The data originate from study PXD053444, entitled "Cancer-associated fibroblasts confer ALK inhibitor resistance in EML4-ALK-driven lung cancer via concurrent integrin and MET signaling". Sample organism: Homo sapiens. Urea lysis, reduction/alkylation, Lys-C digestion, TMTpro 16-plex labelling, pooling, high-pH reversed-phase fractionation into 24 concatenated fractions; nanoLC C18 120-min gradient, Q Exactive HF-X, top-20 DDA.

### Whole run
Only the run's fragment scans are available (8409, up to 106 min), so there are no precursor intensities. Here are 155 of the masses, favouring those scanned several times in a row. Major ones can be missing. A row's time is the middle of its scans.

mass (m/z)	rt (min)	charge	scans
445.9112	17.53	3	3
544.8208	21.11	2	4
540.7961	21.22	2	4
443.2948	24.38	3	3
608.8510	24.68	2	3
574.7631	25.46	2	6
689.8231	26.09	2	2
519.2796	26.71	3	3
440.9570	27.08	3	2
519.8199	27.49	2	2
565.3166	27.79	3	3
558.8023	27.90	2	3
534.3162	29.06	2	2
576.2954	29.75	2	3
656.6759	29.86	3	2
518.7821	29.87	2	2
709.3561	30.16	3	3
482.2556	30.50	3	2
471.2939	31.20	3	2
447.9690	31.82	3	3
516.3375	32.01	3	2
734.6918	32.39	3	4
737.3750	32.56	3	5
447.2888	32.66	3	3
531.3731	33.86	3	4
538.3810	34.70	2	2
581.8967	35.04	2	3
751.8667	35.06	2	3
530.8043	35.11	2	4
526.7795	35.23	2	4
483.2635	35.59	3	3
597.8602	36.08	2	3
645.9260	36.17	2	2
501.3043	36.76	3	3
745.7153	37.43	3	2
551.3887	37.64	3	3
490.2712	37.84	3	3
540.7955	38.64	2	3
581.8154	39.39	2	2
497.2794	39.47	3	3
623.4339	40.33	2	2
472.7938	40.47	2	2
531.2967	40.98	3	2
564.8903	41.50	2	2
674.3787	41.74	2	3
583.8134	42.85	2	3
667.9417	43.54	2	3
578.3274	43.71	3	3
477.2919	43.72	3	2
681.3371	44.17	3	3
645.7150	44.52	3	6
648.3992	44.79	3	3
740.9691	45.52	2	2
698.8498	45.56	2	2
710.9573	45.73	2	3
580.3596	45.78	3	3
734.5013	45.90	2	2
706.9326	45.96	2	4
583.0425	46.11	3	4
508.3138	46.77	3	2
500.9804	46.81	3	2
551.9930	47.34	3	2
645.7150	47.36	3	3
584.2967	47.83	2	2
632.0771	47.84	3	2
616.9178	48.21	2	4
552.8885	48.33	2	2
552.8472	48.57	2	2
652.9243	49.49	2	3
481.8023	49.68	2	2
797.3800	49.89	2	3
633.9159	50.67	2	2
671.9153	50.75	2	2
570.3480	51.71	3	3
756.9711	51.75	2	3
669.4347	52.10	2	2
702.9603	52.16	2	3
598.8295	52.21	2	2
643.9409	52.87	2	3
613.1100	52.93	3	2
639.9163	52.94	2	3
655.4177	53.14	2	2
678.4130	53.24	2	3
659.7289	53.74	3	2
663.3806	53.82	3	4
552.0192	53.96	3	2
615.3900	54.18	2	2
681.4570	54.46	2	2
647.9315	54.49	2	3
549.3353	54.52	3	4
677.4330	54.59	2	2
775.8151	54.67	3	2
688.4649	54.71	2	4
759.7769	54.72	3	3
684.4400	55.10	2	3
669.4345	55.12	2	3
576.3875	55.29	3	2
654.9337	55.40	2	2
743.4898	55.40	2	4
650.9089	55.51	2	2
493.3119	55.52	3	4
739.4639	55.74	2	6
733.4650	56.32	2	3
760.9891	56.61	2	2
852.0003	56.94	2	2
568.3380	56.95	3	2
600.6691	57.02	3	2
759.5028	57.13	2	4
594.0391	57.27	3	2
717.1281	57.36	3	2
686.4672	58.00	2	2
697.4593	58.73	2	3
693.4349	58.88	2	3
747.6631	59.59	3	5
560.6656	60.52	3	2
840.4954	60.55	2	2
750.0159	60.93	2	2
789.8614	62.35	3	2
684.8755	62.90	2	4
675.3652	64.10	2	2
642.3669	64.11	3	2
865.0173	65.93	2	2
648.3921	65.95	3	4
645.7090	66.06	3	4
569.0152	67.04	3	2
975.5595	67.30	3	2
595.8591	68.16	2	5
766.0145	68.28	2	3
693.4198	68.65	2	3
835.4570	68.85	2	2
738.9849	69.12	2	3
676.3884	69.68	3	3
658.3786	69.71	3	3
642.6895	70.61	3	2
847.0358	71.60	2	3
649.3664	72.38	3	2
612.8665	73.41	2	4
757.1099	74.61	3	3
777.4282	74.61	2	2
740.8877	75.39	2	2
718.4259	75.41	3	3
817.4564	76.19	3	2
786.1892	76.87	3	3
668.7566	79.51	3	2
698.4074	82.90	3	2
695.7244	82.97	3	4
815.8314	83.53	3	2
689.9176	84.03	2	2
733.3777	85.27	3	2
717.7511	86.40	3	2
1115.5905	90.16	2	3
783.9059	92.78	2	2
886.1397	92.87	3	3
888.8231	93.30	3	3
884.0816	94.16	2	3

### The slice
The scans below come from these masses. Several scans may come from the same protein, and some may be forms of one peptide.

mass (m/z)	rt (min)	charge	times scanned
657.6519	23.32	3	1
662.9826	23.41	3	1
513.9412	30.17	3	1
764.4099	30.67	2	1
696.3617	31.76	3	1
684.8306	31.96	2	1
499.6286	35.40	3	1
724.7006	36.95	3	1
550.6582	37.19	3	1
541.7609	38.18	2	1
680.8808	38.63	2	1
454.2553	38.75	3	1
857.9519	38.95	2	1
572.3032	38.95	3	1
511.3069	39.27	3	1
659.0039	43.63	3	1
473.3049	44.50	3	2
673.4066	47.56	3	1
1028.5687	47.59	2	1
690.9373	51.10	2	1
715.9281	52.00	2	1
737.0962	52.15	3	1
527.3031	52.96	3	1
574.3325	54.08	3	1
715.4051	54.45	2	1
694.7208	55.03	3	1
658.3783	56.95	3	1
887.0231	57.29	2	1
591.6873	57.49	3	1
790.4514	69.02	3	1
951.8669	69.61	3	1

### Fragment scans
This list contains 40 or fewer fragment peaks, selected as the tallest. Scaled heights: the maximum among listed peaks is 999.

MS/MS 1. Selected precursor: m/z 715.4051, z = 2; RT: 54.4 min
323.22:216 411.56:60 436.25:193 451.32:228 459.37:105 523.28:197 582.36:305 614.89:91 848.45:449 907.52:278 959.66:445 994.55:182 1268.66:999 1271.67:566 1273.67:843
Best hit: [+304.2071]-MSPLDMK[+304.2071] (prob. 98%)
Source protein: Trafficking protein particle complex subunit 1 (TRAPPC1, Q9Y5R8)
Labelled peaks: 451.32 = y1 | 582.36 = y2 | 907.52 = y5 | 994.55 = y6 | 436.25 = b1 | 523.28 = b2 | 848.45 = b5

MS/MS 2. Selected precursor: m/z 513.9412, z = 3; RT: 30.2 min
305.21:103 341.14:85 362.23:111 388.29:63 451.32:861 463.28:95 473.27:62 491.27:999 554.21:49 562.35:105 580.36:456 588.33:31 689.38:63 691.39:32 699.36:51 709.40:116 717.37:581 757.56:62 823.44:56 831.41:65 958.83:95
Best hit: [+304.2071]-GEPENEEK[+304.2071] (prob. 99%)
Source protein: Heterochromatin protein 1-binding protein 3 (HP1BP3, Q5SSJ5)
Labelled peaks: 451.32 = y1 | 580.36 = y2 | 709.40 = y3 | 823.44 = y4 | 362.23 = b1 | 491.27 = b2 | 588.33 = b3 | 717.37 = b4 | 831.41 = b5 | 562.35 = y2-H2O | 691.39 = y3-H2O | 473.27 = b2-H2O | 699.36 = b4-H2O | 463.28 = a2 | 689.38 = a4 | 341.14 = int(PEN) | 305.21 = intact tag

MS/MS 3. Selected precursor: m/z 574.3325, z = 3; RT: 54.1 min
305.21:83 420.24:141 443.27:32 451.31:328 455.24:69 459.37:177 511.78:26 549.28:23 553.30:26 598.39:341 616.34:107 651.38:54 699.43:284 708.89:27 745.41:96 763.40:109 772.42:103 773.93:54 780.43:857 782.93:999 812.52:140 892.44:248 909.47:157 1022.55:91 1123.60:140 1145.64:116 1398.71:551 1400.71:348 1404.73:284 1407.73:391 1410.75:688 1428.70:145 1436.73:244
Best hit: [+304.2071]-DRGFELTFK[+304.2071] (prob. 99%)
Source protein: Dolichyl-diphosphooligosaccharide--protein glycosyltransferase 48 kDa subunit (DDOST, P39656)
Labelled peaks: 451.31 = y1 | 598.39 = y2 | 699.43 = y3 | 812.52 = y4 | 1145.64 = y7 | 651.38 = y8++ | 420.24 = b1 | 780.43 = b4 | 909.47 = b5 | 455.24 = b5++ | 1022.55 = b6 | 511.78 = b6++ | 1123.60 = b7 | 616.34 = b3-NH3 | 763.40 = b4-NH3 | 892.44 = b5-NH3 | 553.30 = b7-H2O++ | 305.21 = intact tag

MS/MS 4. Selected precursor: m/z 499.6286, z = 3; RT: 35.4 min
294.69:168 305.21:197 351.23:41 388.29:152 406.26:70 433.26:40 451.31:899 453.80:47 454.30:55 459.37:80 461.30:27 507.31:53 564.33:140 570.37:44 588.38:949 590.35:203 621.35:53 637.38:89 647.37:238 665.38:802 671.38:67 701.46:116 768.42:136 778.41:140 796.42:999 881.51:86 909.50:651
Best hit: [+304.2071]-TTGTMIHK[+304.2071] (prob. 99%)
Source protein: Protein mono-ADP-ribosyltransferase PARP4 (PARP4, Q9UKK3)
Labelled peaks: 588.38 = y2 | 294.69 = y2++ | 701.46 = y3 | 351.23 = y3++ | 406.26 = b1 | 507.31 = b2 | 564.33 = b3 | 665.38 = b4 | 796.42 = b5 | 909.50 = b6 | 570.37 = y2-H2O | 647.37 = b4-H2O | 778.41 = b5-H2O | 637.38 = a4 | 768.42 = a5 | 881.51 = a6 | 305.21 = intact tag

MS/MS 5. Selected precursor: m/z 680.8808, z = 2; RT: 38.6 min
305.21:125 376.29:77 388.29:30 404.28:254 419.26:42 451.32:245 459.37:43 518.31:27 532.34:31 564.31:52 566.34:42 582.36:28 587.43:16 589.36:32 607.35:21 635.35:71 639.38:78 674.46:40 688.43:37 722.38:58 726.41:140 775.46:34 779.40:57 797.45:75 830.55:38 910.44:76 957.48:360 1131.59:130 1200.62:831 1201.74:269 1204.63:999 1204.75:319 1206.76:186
Best hit: [+304.2071]-VC[+57.0215]ASGMK[+304.2071] (prob. 99%)
Source protein: Acetyl-CoA acetyltransferase, mitochondrial (ACAT1, P24752)
Labelled peaks: 451.32 = y1 | 582.36 = y2 | 639.38 = y3 | 726.41 = y4 | 797.45 = y5 | 957.48 = y6 | 404.28 = b1 | 564.31 = b2 | 635.35 = b3 | 722.38 = b4 | 779.40 = b5 | 910.44 = b6 | 376.29 = a1 | 607.35 = a3 | 305.21 = intact tag

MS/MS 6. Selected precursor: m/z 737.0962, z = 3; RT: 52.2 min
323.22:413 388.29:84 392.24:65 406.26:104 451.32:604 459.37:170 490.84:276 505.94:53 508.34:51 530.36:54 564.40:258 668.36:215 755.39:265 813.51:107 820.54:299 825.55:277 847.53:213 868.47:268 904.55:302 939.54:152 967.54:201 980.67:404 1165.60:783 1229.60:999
Best hit: [+304.2071]-TFDSIVM[+15.9949]DPK[+304.2071]K[+304.2071] (prob. 99%)
Source protein: Protein disulfide-isomerase A4 (PDIA4, P13667)
Labelled peaks: 451.32 = y1 | 980.67 = y3 | 490.84 = y3++ | 406.26 = b1 | 668.36 = b3 | 755.39 = b4 | 868.47 = b5 | 967.54 = b6 | 1229.60 = b8 | 1165.60 = b8-CH4SO | 939.54 = a6 | 530.36 = int(PK[+304.2071])

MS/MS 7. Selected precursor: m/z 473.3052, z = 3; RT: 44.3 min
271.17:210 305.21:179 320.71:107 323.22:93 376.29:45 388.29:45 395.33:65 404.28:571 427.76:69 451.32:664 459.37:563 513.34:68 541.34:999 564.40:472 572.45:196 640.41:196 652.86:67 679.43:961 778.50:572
Best hit: [+304.2071]-VHVVDLK[+304.2071] (prob. 99%)
Source protein: Ubiquitin carboxyl-terminal hydrolase 47 (USP47, Q96K76)
Labelled peaks: 451.32 = y1 | 564.40 = y2 | 679.43 = y3 | 778.50 = y4 | 404.28 = b1 | 541.34 = b2 | 271.17 = b2++ | 640.41 = b3 | 320.71 = b3++ | 427.76 = b5++ | 376.29 = a1 | 513.34 = a2 | 305.21 = intact tag

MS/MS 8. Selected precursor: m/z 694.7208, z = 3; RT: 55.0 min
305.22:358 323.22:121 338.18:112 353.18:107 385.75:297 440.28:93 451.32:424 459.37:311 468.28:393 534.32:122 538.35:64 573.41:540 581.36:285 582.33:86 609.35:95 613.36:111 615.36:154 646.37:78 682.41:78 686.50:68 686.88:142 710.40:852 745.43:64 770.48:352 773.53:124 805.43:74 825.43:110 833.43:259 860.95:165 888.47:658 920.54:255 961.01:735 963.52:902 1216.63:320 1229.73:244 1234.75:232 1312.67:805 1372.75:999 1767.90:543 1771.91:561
Best hit: [+304.2071]-YLEPLYNDYRK[+304.2071] (prob. 99%)
Source protein: Pre-mRNA-splicing factor 38A (PRPF38A, Q8NAV1)
Labelled peaks: 451.32 = y1 | 770.48 = y3 | 385.75 = y3++ | 1372.75 = y8 | 686.88 = y8++ | 468.28 = b1 | 581.36 = b2 | 710.40 = b3 | 920.54 = b5 | 1312.67 = b8 | 440.28 = a1 | 682.41 = a3 | 305.22 = intact tag

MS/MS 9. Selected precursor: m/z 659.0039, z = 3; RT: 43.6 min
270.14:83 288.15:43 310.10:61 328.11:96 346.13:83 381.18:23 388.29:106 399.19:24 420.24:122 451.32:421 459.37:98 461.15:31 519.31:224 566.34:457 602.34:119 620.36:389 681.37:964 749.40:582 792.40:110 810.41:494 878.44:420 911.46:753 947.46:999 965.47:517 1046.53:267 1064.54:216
Best hit: [+304.2071]-DVTEESVTEDDK[+304.2071] (prob. 99%)
Source protein: Overexpressed in colon carcinoma 1 protein (OCC1, Q8TAD7)
Labelled peaks: 451.32 = y1 | 566.34 = y2 | 681.37 = y3 | 810.41 = y4 | 911.46 = y5 | 420.24 = b1 | 519.31 = b2 | 620.36 = b3 | 749.40 = b4 | 878.44 = b5 | 965.47 = b6 | 1064.54 = b7 | 792.40 = y4-H2O | 602.34 = b3-H2O | 947.46 = b6-H2O | 1046.53 = b7-H2O | 270.14 = int(SVT-H2O) | 288.15 = int(SVT) | 461.15 = int(TEDD)

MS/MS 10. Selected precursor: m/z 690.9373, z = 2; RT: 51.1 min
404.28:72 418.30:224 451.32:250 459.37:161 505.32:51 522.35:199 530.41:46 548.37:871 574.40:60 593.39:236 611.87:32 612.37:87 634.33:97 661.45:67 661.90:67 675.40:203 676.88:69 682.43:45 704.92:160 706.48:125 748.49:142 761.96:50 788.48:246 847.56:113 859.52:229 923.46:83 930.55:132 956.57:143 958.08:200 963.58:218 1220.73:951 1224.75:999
Best hit: [+304.2071]-LEQLAAK[+304.2071] (prob. 99%)
Source protein: E3 SUMO-protein ligase RanBP2 (RANBP2, P49792)
Labelled peaks: 451.32 = y1 | 522.35 = y2 | 593.39 = y3 | 706.48 = y4 | 963.58 = y6 | 418.30 = b1 | 675.40 = b3 | 788.48 = b4 | 859.52 = b5 | 930.55 = b6 | 682.43 = precursor-NH3++

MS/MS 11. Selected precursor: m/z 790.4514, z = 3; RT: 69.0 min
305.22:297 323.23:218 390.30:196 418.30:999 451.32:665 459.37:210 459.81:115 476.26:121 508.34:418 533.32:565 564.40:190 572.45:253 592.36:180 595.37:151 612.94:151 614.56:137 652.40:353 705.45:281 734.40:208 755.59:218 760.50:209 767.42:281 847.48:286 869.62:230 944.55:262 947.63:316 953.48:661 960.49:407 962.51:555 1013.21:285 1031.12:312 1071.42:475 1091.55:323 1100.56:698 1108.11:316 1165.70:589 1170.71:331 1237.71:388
Best hit: [+304.2071]-IDSNLDELSMGLGRLK[+304.2071] (prob. 99%)
Source protein: Synaptosomal-associated protein 29 (SNAP29, O95721)
Labelled peaks: 451.32 = y1 | 564.40 = y2 | 947.63 = y6 | 1165.70 = y8 | 418.30 = b1 | 533.32 = b2 | 734.40 = b4 | 847.48 = b5 | 962.51 = b6 | 1091.55 = b7 | 760.50 = y4-NH3 | 390.30 = a1 | 592.36 = a3

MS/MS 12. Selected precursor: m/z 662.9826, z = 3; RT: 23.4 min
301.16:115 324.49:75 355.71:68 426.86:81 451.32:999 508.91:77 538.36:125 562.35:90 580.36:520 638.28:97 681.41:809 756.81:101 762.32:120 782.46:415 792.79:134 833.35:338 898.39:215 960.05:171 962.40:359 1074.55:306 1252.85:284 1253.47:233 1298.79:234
Best hit: RM[+15.9949]QNDTAENETTEK[+304.2071] (prob. 99%)
Source protein: Caldesmon (CALD1, Q05682)
Labelled peaks: 451.32 = y1 | 580.36 = y2 | 681.41 = y3 | 782.46 = y4 | 762.32 = b6 | 833.35 = b7 | 962.40 = b8 | 562.35 = y2-H2O | 898.39 = b8-CH4SO

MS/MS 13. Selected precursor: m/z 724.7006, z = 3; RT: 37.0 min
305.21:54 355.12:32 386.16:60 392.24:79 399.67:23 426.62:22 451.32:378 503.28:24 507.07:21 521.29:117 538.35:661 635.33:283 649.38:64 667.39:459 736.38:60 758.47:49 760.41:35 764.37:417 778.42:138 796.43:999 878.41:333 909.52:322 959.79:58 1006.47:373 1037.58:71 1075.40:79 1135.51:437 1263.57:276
Best hit: [+304.2071]-SENENQEQIEESK[+304.2071] (prob. 99%)
Source protein: Protein disulfide-isomerase TMX3 (TMX3, Q96JJ7)
Labelled peaks: 451.32 = y1 | 538.35 = y2 | 667.39 = y3 | 796.43 = y4 | 909.52 = y5 | 1037.58 = y6 | 392.24 = b1 | 521.29 = b2 | 635.33 = b3 | 764.37 = b4 | 878.41 = b5 | 1006.47 = b6 | 1135.51 = b7 | 1263.57 = b8 | 649.38 = y3-H2O | 778.42 = y4-H2O | 503.28 = b2-H2O | 736.38 = a4 | 386.16 = int(QEQ) | 305.21 = intact tag

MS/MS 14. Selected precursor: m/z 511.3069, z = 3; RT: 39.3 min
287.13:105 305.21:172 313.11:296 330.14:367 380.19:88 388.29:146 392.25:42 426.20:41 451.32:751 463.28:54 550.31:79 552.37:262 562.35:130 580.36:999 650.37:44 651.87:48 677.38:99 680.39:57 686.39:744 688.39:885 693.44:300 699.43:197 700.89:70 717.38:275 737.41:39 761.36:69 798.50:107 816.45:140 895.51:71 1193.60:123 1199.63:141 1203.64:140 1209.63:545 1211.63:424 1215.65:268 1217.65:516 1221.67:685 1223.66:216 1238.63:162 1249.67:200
Best hit: [+304.2071]-SARDVFTK[+304.2071] (prob. 99%)
Source protein: Non-selective voltage-gated ion channel VDAC1 (VDAC1, P21796)
Labelled peaks: 451.32 = y1 | 552.37 = y2 | 699.43 = y3 | 798.50 = y4 | 392.25 = b1 | 463.28 = b2 | 895.51 = y5-H2O | 717.38 = b4-NH3 | 816.45 = b5-NH3

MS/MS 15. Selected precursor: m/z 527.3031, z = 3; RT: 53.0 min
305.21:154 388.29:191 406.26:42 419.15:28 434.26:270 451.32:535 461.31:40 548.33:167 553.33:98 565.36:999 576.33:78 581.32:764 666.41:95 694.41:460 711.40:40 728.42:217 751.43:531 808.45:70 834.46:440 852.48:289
Best hit: [+304.2071]-EFLGTYNK[+304.2071] (prob. 99%)
Source protein: Mitochondrial import inner membrane translocase subunit Tim9 (TIMM9, Q9Y5J7)
Labelled peaks: 451.32 = y1 | 565.36 = y2 | 728.42 = y3 | 434.26 = b1 | 581.32 = b2 | 694.41 = b3 | 751.43 = b4 | 852.48 = b5 | 548.33 = y2-NH3 | 711.40 = y3-NH3 | 834.46 = b5-H2O | 406.26 = a1 | 553.33 = a2 | 666.41 = a3 | 305.21 = intact tag

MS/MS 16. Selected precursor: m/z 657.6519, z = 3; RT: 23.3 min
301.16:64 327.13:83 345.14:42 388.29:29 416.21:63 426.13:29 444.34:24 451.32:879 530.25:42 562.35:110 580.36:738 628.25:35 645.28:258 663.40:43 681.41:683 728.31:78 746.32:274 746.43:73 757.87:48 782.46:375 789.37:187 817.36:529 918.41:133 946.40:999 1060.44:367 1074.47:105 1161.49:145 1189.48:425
Compared with scan 12, the neutral mass is about 15.99 Da lighter. Recurring here: scan 12's y1, y2, y3 and y4. Shifted by that mass: that scan's b6 to 746.32, b7 to 817.36, b8 to 946.40.
Best hit: RMQNDTAENETTEK[+304.2071] (prob. 99%)
Source protein: Caldesmon (CALD1, Q05682)
Labelled peaks: 451.32 = y1 | 580.36 = y2 | 681.41 = y3 | 782.46 = y4 | 416.21 = b3 | 530.25 = b4 | 645.28 = b5 | 746.32 = b6 | 817.36 = b7 | 946.40 = b8 | 1060.44 = b9 | 1189.48 = b10 | 562.35 = y2-H2O | 663.40 = y3-H2O | 628.25 = b5-NH3 | 728.31 = b6-H2O | 789.37 = a7 | 918.41 = a8 | 1161.49 = a10 | 327.13 = int(NET-H2O) | 345.14 = int(NET)

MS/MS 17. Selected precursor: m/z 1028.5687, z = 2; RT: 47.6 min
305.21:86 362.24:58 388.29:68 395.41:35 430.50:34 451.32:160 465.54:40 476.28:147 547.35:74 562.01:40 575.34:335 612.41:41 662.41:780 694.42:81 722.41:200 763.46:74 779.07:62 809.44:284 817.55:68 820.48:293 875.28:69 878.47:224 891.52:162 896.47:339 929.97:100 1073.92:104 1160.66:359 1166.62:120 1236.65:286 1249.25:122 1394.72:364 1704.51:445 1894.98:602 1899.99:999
Best hit: [+304.2071]-GNVFSSPTAAGTPNK[+304.2071] (prob. 99%)
Source protein: Caldesmon (CALD1, Q05682)
Labelled peaks: 451.32 = y1 | 662.41 = y3 | 763.46 = y4 | 820.48 = y5 | 891.52 = y6 | 1160.66 = y9 | 362.24 = b1 | 476.28 = b2 | 575.34 = b3 | 722.41 = b4 | 809.44 = b5 | 896.47 = b6 | 1236.65 = b10 | 1394.72 = b12 | 878.47 = b6-H2O | 547.35 = a3 | 694.42 = a4 | 305.21 = intact tag

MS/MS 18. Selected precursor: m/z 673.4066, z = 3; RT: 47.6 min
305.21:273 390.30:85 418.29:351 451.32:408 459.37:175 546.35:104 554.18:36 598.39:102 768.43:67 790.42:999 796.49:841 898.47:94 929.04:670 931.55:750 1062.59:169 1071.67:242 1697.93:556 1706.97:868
Best hit: [+304.2071]-LQEDK[+304.2071]PTFK[+304.2071] (prob. 99%)
Source protein: Caldesmon (CALD1, Q05682)
Labelled peaks: 451.32 = y1 | 598.39 = y2 | 796.49 = y4 | 418.29 = b1 | 546.35 = b2 | 790.42 = b4 | 390.30 = a1 | 305.21 = intact tag

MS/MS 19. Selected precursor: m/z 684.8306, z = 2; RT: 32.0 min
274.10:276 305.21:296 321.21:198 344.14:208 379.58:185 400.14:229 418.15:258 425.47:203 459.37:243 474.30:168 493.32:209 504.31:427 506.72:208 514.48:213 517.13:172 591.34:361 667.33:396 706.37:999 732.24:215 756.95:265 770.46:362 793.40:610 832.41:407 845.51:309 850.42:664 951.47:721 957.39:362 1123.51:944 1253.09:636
Best hit: [+304.2071]-QASDSGTGDQV (prob. 99%)
Source protein: Uncharacterized protein C3orf38 (C3orf38, Q5JPI3)
Labelled peaks: 504.31 = b2 | 591.34 = b3 | 706.37 = b4 | 793.40 = b5 | 850.42 = b6 | 951.47 = b7 | 1123.51 = b9 | 344.14 = y3-NH3 | 832.41 = b6-H2O | 274.10 = int(ASD)

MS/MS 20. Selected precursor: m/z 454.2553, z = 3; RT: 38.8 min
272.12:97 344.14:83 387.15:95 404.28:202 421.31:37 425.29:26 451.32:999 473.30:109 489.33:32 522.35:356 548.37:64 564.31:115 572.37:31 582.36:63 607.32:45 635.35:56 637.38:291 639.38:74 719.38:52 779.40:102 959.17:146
Same neutral mass as scan 5, in a different charge state and at about the same time. Recurring here: scan 5's b1, b2, b3, b5, y1, y2 and y3.
Best hit: [+304.2071]-VC[+57.0215]ASGMK[+304.2071] (prob. 99%)
Source protein: Acetyl-CoA acetyltransferase, mitochondrial (ACAT1, P24752)
Labelled peaks: 451.32 = y1 | 582.36 = y2 | 639.38 = y3 | 404.28 = b1 | 564.31 = b2 | 635.35 = b3 | 779.40 = b5

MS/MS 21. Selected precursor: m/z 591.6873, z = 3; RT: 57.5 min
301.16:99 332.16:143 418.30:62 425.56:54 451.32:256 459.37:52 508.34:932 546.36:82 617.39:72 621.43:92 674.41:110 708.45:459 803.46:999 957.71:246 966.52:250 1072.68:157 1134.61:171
Best hit: [+304.2071]-LQAGEYVSLGK[+304.2071] (prob. 90%)
Source protein: Long-chain-fatty-acid--CoA ligase 4 (ACSL4, O60488) (or a close relative)
Labelled peaks: 451.32 = y1 | 508.34 = y2 | 621.43 = y3 | 708.45 = y4 | 418.30 = b1 | 546.36 = b2 | 617.39 = b3 | 674.41 = b4 | 803.46 = b5 | 966.52 = b6 | 1134.61 = b8-H2O

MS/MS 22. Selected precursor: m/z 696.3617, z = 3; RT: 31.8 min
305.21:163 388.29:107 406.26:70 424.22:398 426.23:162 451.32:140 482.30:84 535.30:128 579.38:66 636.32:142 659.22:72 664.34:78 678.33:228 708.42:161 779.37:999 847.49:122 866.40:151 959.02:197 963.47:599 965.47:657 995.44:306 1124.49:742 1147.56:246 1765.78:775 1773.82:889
Best hit: [+304.2071]-TEEDSEEVREQK[+304.2071] (prob. 99%)
Source protein: Hsp90 co-chaperone Cdc37 (CDC37, Q16543)
Labelled peaks: 451.32 = y1 | 579.38 = y2 | 708.42 = y3 | 482.30 = y5++ | 406.26 = b1 | 535.30 = b2 | 664.34 = b3 | 779.37 = b4 | 866.40 = b5 | 995.44 = b6 | 1124.49 = b7 | 847.49 = y4-NH3 | 305.21 = intact tag

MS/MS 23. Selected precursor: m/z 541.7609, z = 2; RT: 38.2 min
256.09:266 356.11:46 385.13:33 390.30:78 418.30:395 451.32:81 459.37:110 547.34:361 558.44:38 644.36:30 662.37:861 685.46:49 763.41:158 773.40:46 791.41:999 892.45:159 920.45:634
Best hit: [+304.2071]-LEDEEGS (prob. 65%) / [+304.2071]-IEDEEGS (prob. 30%)
Source protein: Exosome complex component RRP42 (EXOSC7, Q15024) (or a close relative)
Labelled peaks, assuming the first: 418.30 = b1 | 547.34 = b2 | 662.37 = b3 | 791.41 = b4 | 920.45 = b5 | 644.36 = b3-H2O | 773.40 = b4-H2O | 390.30 = a1 | 763.41 = a4 | 892.45 = a5

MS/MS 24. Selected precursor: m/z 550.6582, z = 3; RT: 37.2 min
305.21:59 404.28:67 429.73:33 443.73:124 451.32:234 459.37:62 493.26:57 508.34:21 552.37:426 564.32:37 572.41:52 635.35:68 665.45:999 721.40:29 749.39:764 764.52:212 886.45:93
Best hit: [+304.2071]-VC[+57.0215]ANHVITK[+304.2071] (prob. 99%)
Source protein: E3 SUMO-protein ligase RanBP2 (RANBP2, P49792)
Labelled peaks: 451.32 = y1 | 552.37 = y2 | 665.45 = y3 | 764.52 = y4 | 404.28 = b1 | 564.32 = b2 | 635.35 = b3 | 749.39 = b4 | 886.45 = b5 | 443.73 = b5++ | 493.26 = b6++ | 721.40 = a4 | 305.21 = intact tag

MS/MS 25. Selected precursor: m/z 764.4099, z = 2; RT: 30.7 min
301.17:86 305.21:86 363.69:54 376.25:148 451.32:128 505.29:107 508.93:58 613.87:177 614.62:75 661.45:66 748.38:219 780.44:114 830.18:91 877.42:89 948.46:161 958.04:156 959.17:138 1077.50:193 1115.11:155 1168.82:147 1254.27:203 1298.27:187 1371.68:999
Best hit: [+304.2071]-AEQDEAEK[+304.2071] (prob. 99%)
Source protein: Ribosome biogenesis regulatory protein homolog (RRS1, Q15050)
Labelled peaks: 451.32 = y1 | 780.44 = y4 | 376.25 = b1 | 505.29 = b2 | 748.38 = b4 | 877.42 = b5 | 948.46 = b6 | 1077.50 = b7 | 305.21 = intact tag

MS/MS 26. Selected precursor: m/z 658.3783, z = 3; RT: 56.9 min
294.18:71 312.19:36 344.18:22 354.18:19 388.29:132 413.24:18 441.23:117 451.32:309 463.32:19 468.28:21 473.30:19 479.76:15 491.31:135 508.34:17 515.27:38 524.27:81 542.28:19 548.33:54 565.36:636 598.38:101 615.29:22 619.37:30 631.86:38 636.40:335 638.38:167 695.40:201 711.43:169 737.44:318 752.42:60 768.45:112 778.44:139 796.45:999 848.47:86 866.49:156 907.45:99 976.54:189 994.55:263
Best hit: [+304.2071]-SVFGTPTLETANK[+304.2071] (prob. 99%)
Source protein: E3 SUMO-protein ligase RanBP2 (RANBP2, P49792)
Labelled peaks: 451.32 = y1 | 565.36 = y2 | 636.40 = y3 | 737.44 = y4 | 866.49 = y5 | 491.31 = b2 | 638.38 = b3 | 695.40 = b4 | 796.45 = b5 | 994.55 = b7 | 548.33 = y2-NH3 | 619.37 = y3-NH3 | 848.47 = y5-H2O | 473.30 = b2-H2O | 778.44 = b5-H2O | 976.54 = b7-H2O | 463.32 = a2 | 768.45 = a5 | 312.19 = int(PTL) | 344.18 = int(TLE) | 441.23 = int(PTLE) | 542.28 = int(PTLET)

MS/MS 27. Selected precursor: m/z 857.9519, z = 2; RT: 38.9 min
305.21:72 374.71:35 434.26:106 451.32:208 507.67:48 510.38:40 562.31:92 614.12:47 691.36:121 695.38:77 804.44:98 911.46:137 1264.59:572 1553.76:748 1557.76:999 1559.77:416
Best hit: [+304.2071]-EQELSEEDK[+304.2071] (prob. 99%)
Source protein: 26S proteasome non-ATPase regulatory subunit 2 (PSMD2, Q13200)
Labelled peaks: 451.32 = y1 | 695.38 = y3 | 911.46 = y5 | 434.26 = b1 | 562.31 = b2 | 691.36 = b3 | 804.44 = b4 | 1264.59 = b8 | 305.21 = intact tag

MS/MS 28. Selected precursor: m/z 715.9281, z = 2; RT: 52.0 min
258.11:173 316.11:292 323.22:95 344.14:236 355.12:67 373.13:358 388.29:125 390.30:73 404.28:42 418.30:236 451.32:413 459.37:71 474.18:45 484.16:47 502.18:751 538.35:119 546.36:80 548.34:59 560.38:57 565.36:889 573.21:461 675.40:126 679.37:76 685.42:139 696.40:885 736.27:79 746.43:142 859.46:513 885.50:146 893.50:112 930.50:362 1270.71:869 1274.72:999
Best hit: [+304.2071]-LQEAFSK[+304.2071] (prob. 99%)
Source protein: Dedicator of cytokinesis protein 7 (DOCK7, Q96N67)
Labelled peaks: 451.32 = y1 | 538.35 = y2 | 685.42 = y3 | 885.50 = y5 | 418.30 = b1 | 546.36 = b2 | 675.40 = b3 | 746.43 = b4 | 893.50 = b5 | 390.30 = a1

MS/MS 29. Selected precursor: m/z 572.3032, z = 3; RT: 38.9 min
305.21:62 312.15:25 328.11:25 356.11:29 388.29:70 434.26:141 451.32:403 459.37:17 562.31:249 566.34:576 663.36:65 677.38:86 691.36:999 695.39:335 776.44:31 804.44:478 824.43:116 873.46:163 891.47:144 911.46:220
The same neutral mass as scan 27, in a different charge state and at about the same time. Shared peaks include scan 27's b1, b2, b3, b4, y1, y3 and y5.
Best hit: [+304.2071]-EQELSEEDK[+304.2071] (prob. 99%)
Source protein: 26S proteasome non-ATPase regulatory subunit 2 (PSMD2, Q13200)
Labelled peaks: 451.32 = y1 | 566.34 = y2 | 695.39 = y3 | 824.43 = y4 | 911.46 = y5 | 434.26 = b1 | 562.31 = b2 | 691.36 = b3 | 804.44 = b4 | 891.47 = b5 | 677.38 = y3-H2O | 873.46 = b5-H2O | 663.36 = a3 | 776.44 = a4 | 305.21 = intact tag

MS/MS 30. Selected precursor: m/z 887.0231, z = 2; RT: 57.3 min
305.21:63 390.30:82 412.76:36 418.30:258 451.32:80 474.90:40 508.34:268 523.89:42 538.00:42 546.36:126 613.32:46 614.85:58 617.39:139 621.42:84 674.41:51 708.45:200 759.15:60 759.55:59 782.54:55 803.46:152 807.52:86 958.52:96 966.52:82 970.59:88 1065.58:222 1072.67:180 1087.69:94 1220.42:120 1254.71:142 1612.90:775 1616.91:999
The same neutral mass as scan 21, at another charge and at about the same time. Shared peaks include that scan's b3, b4, b5, b6, y1, y2, y3 and y4.
Best hit: [+304.2071]-LQAGEYVSLGK[+304.2071] (prob. 99%)
Source protein: Long-chain-fatty-acid--CoA ligase 4 (ACSL4, O60488) (or a close relative)
Labelled peaks: 451.32 = y1 | 508.34 = y2 | 621.42 = y3 | 708.45 = y4 | 807.52 = y5 | 970.59 = y6 | 418.30 = b1 | 546.36 = b2 | 617.39 = b3 | 674.41 = b4 | 803.46 = b5 | 966.52 = b6 | 1065.58 = b7 | 390.30 = a1 | 305.21 = intact tag

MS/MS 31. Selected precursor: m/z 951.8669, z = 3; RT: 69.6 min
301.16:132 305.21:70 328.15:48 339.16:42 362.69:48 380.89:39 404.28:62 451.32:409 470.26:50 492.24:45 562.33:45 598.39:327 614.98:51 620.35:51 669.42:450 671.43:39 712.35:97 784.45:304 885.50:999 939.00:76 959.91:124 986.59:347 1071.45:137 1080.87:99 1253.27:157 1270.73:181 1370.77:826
Best hit: [+304.2071]-VRLSPEPWTPETGLVTDAFK[+304.2071] as its M+2 isotope (prob. 90%)
Source protein: Long-chain-fatty-acid--CoA ligase 4 (ACSL4, O60488)
Labelled peaks: 451.32 = y1 | 598.39 = y2 | 669.42 = y3 | 784.45 = y4 | 885.50 = y5 | 404.28 = b1 | 986.59 = b6 | 1370.77 = b9 | 328.15 = int(TPE) | 305.21 = intact tag

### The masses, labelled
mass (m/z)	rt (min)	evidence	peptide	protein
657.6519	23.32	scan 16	RMQNDTAENETTEK[+304.2071]	CALD1
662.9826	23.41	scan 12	RM[+15.9949]QNDTAENETTEK[+304.2071]	CALD1
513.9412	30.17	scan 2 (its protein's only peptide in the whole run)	[+304.2071]-GEPENEEK[+304.2071]	HP1BP3 (rests on one peptide)
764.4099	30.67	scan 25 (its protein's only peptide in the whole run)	[+304.2071]-AEQDEAEK[+304.2071]	RRS1 (rests on one peptide)
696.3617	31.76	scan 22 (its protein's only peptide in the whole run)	[+304.2071]-TEEDSEEVREQK[+304.2071]	CDC37 (rests on one peptide)
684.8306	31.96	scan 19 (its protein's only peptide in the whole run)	[+304.2071]-QASDSGTGDQV	C3orf38 (rests on one peptide)
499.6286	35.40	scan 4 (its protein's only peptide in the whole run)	[+304.2071]-TTGTMIHK[+304.2071]	PARP4 (rests on one peptide)
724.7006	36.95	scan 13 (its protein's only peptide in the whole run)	[+304.2071]-SENENQEQIEESK[+304.2071]	TMX3 (rests on one peptide)
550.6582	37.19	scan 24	[+304.2071]-VC[+57.0215]ANHVITK[+304.2071]	RANBP2
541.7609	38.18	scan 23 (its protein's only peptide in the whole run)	[+304.2071]-LEDEEGS (I or L uncertain)	EXOSC7 (or a close relative) (rests on one peptide)
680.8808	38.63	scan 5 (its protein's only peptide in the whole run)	[+304.2071]-VC[+57.0215]ASGMK[+304.2071]	ACAT1 (rests on one peptide)
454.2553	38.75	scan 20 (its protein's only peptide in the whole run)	[+304.2071]-VC[+57.0215]ASGMK[+304.2071]	ACAT1 (rests on one peptide)
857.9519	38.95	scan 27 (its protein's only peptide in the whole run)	[+304.2071]-EQELSEEDK[+304.2071]	PSMD2 (rests on one peptide)
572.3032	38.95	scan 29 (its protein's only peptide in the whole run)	[+304.2071]-EQELSEEDK[+304.2071]	PSMD2 (rests on one peptide)
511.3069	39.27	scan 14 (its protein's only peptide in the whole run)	[+304.2071]-SARDVFTK[+304.2071]	VDAC1 (rests on one peptide)
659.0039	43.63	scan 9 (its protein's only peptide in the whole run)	[+304.2071]-DVTEESVTEDDK[+304.2071]	OCC1 (rests on one peptide)
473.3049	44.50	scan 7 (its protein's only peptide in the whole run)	[+304.2071]-VHVVDLK[+304.2071]	USP47 (rests on one peptide)
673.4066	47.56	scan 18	[+304.2071]-LQEDK[+304.2071]PTFK[+304.2071]	CALD1
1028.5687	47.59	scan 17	[+304.2071]-GNVFSSPTAAGTPNK[+304.2071]	CALD1
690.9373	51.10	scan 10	[+304.2071]-LEQLAAK[+304.2071]	RANBP2
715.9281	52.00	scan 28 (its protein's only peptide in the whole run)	[+304.2071]-LQEAFSK[+304.2071]	DOCK7 (rests on one peptide)
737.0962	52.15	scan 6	[+304.2071]-TFDSIVM[+15.9949]DPK[+304.2071]K[+304.2071]	PDIA4
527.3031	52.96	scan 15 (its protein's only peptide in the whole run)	[+304.2071]-EFLGTYNK[+304.2071]	TIMM9 (rests on one peptide)
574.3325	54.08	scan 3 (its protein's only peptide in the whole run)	[+304.2071]-DRGFELTFK[+304.2071]	DDOST (rests on one peptide)
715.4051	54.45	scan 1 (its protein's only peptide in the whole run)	[+304.2071]-MSPLDMK[+304.2071]	TRAPPC1 (rests on one peptide)
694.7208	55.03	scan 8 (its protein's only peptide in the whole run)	[+304.2071]-YLEPLYNDYRK[+304.2071]	PRPF38A (rests on one peptide)
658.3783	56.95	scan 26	[+304.2071]-SVFGTPTLETANK[+304.2071]	RANBP2
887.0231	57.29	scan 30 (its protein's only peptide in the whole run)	[+304.2071]-LQAGEYVSLGK[+304.2071]	ACSL4 (or a close relative) (rests on one peptide)
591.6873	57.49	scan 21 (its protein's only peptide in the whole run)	[+304.2071]-LQAGEYVSLGK[+304.2071]	ACSL4 (or a close relative) (rests on one peptide)
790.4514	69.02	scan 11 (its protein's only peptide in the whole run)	[+304.2071]-IDSNLDELSMGLGRLK[+304.2071]	SNAP29 (rests on one peptide)
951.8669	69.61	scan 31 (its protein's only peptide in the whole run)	[+304.2071]-VRLSPEPWTPETGLVTDAFK[+304.2071] as its M+2 isotope	ACSL4 (rests on one peptide)

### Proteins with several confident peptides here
- Scans 10, 24 and 26: 3 peptides of E3 SUMO-protein ligase RanBP2 (RANBP2, P49792). These scans cover residues 1140-1152, 2119-2125 and 2981-2989 of its 3224 residues.
- Scans 12, 16, 17 and 18: 3 peptides of Caldesmon (CALD1, Q05682). These scans cover residues 136-149, 451-459 and 719-733 of its 793 residues.
- Scans 21, 30 and 31: 2 peptides of Long-chain-fatty-acid--CoA ligase 4 (ACSL4, O60488). These scans cover residues 577-587 and 671-690 of its 711 residues. 1 of the peptides could also come from a close relative.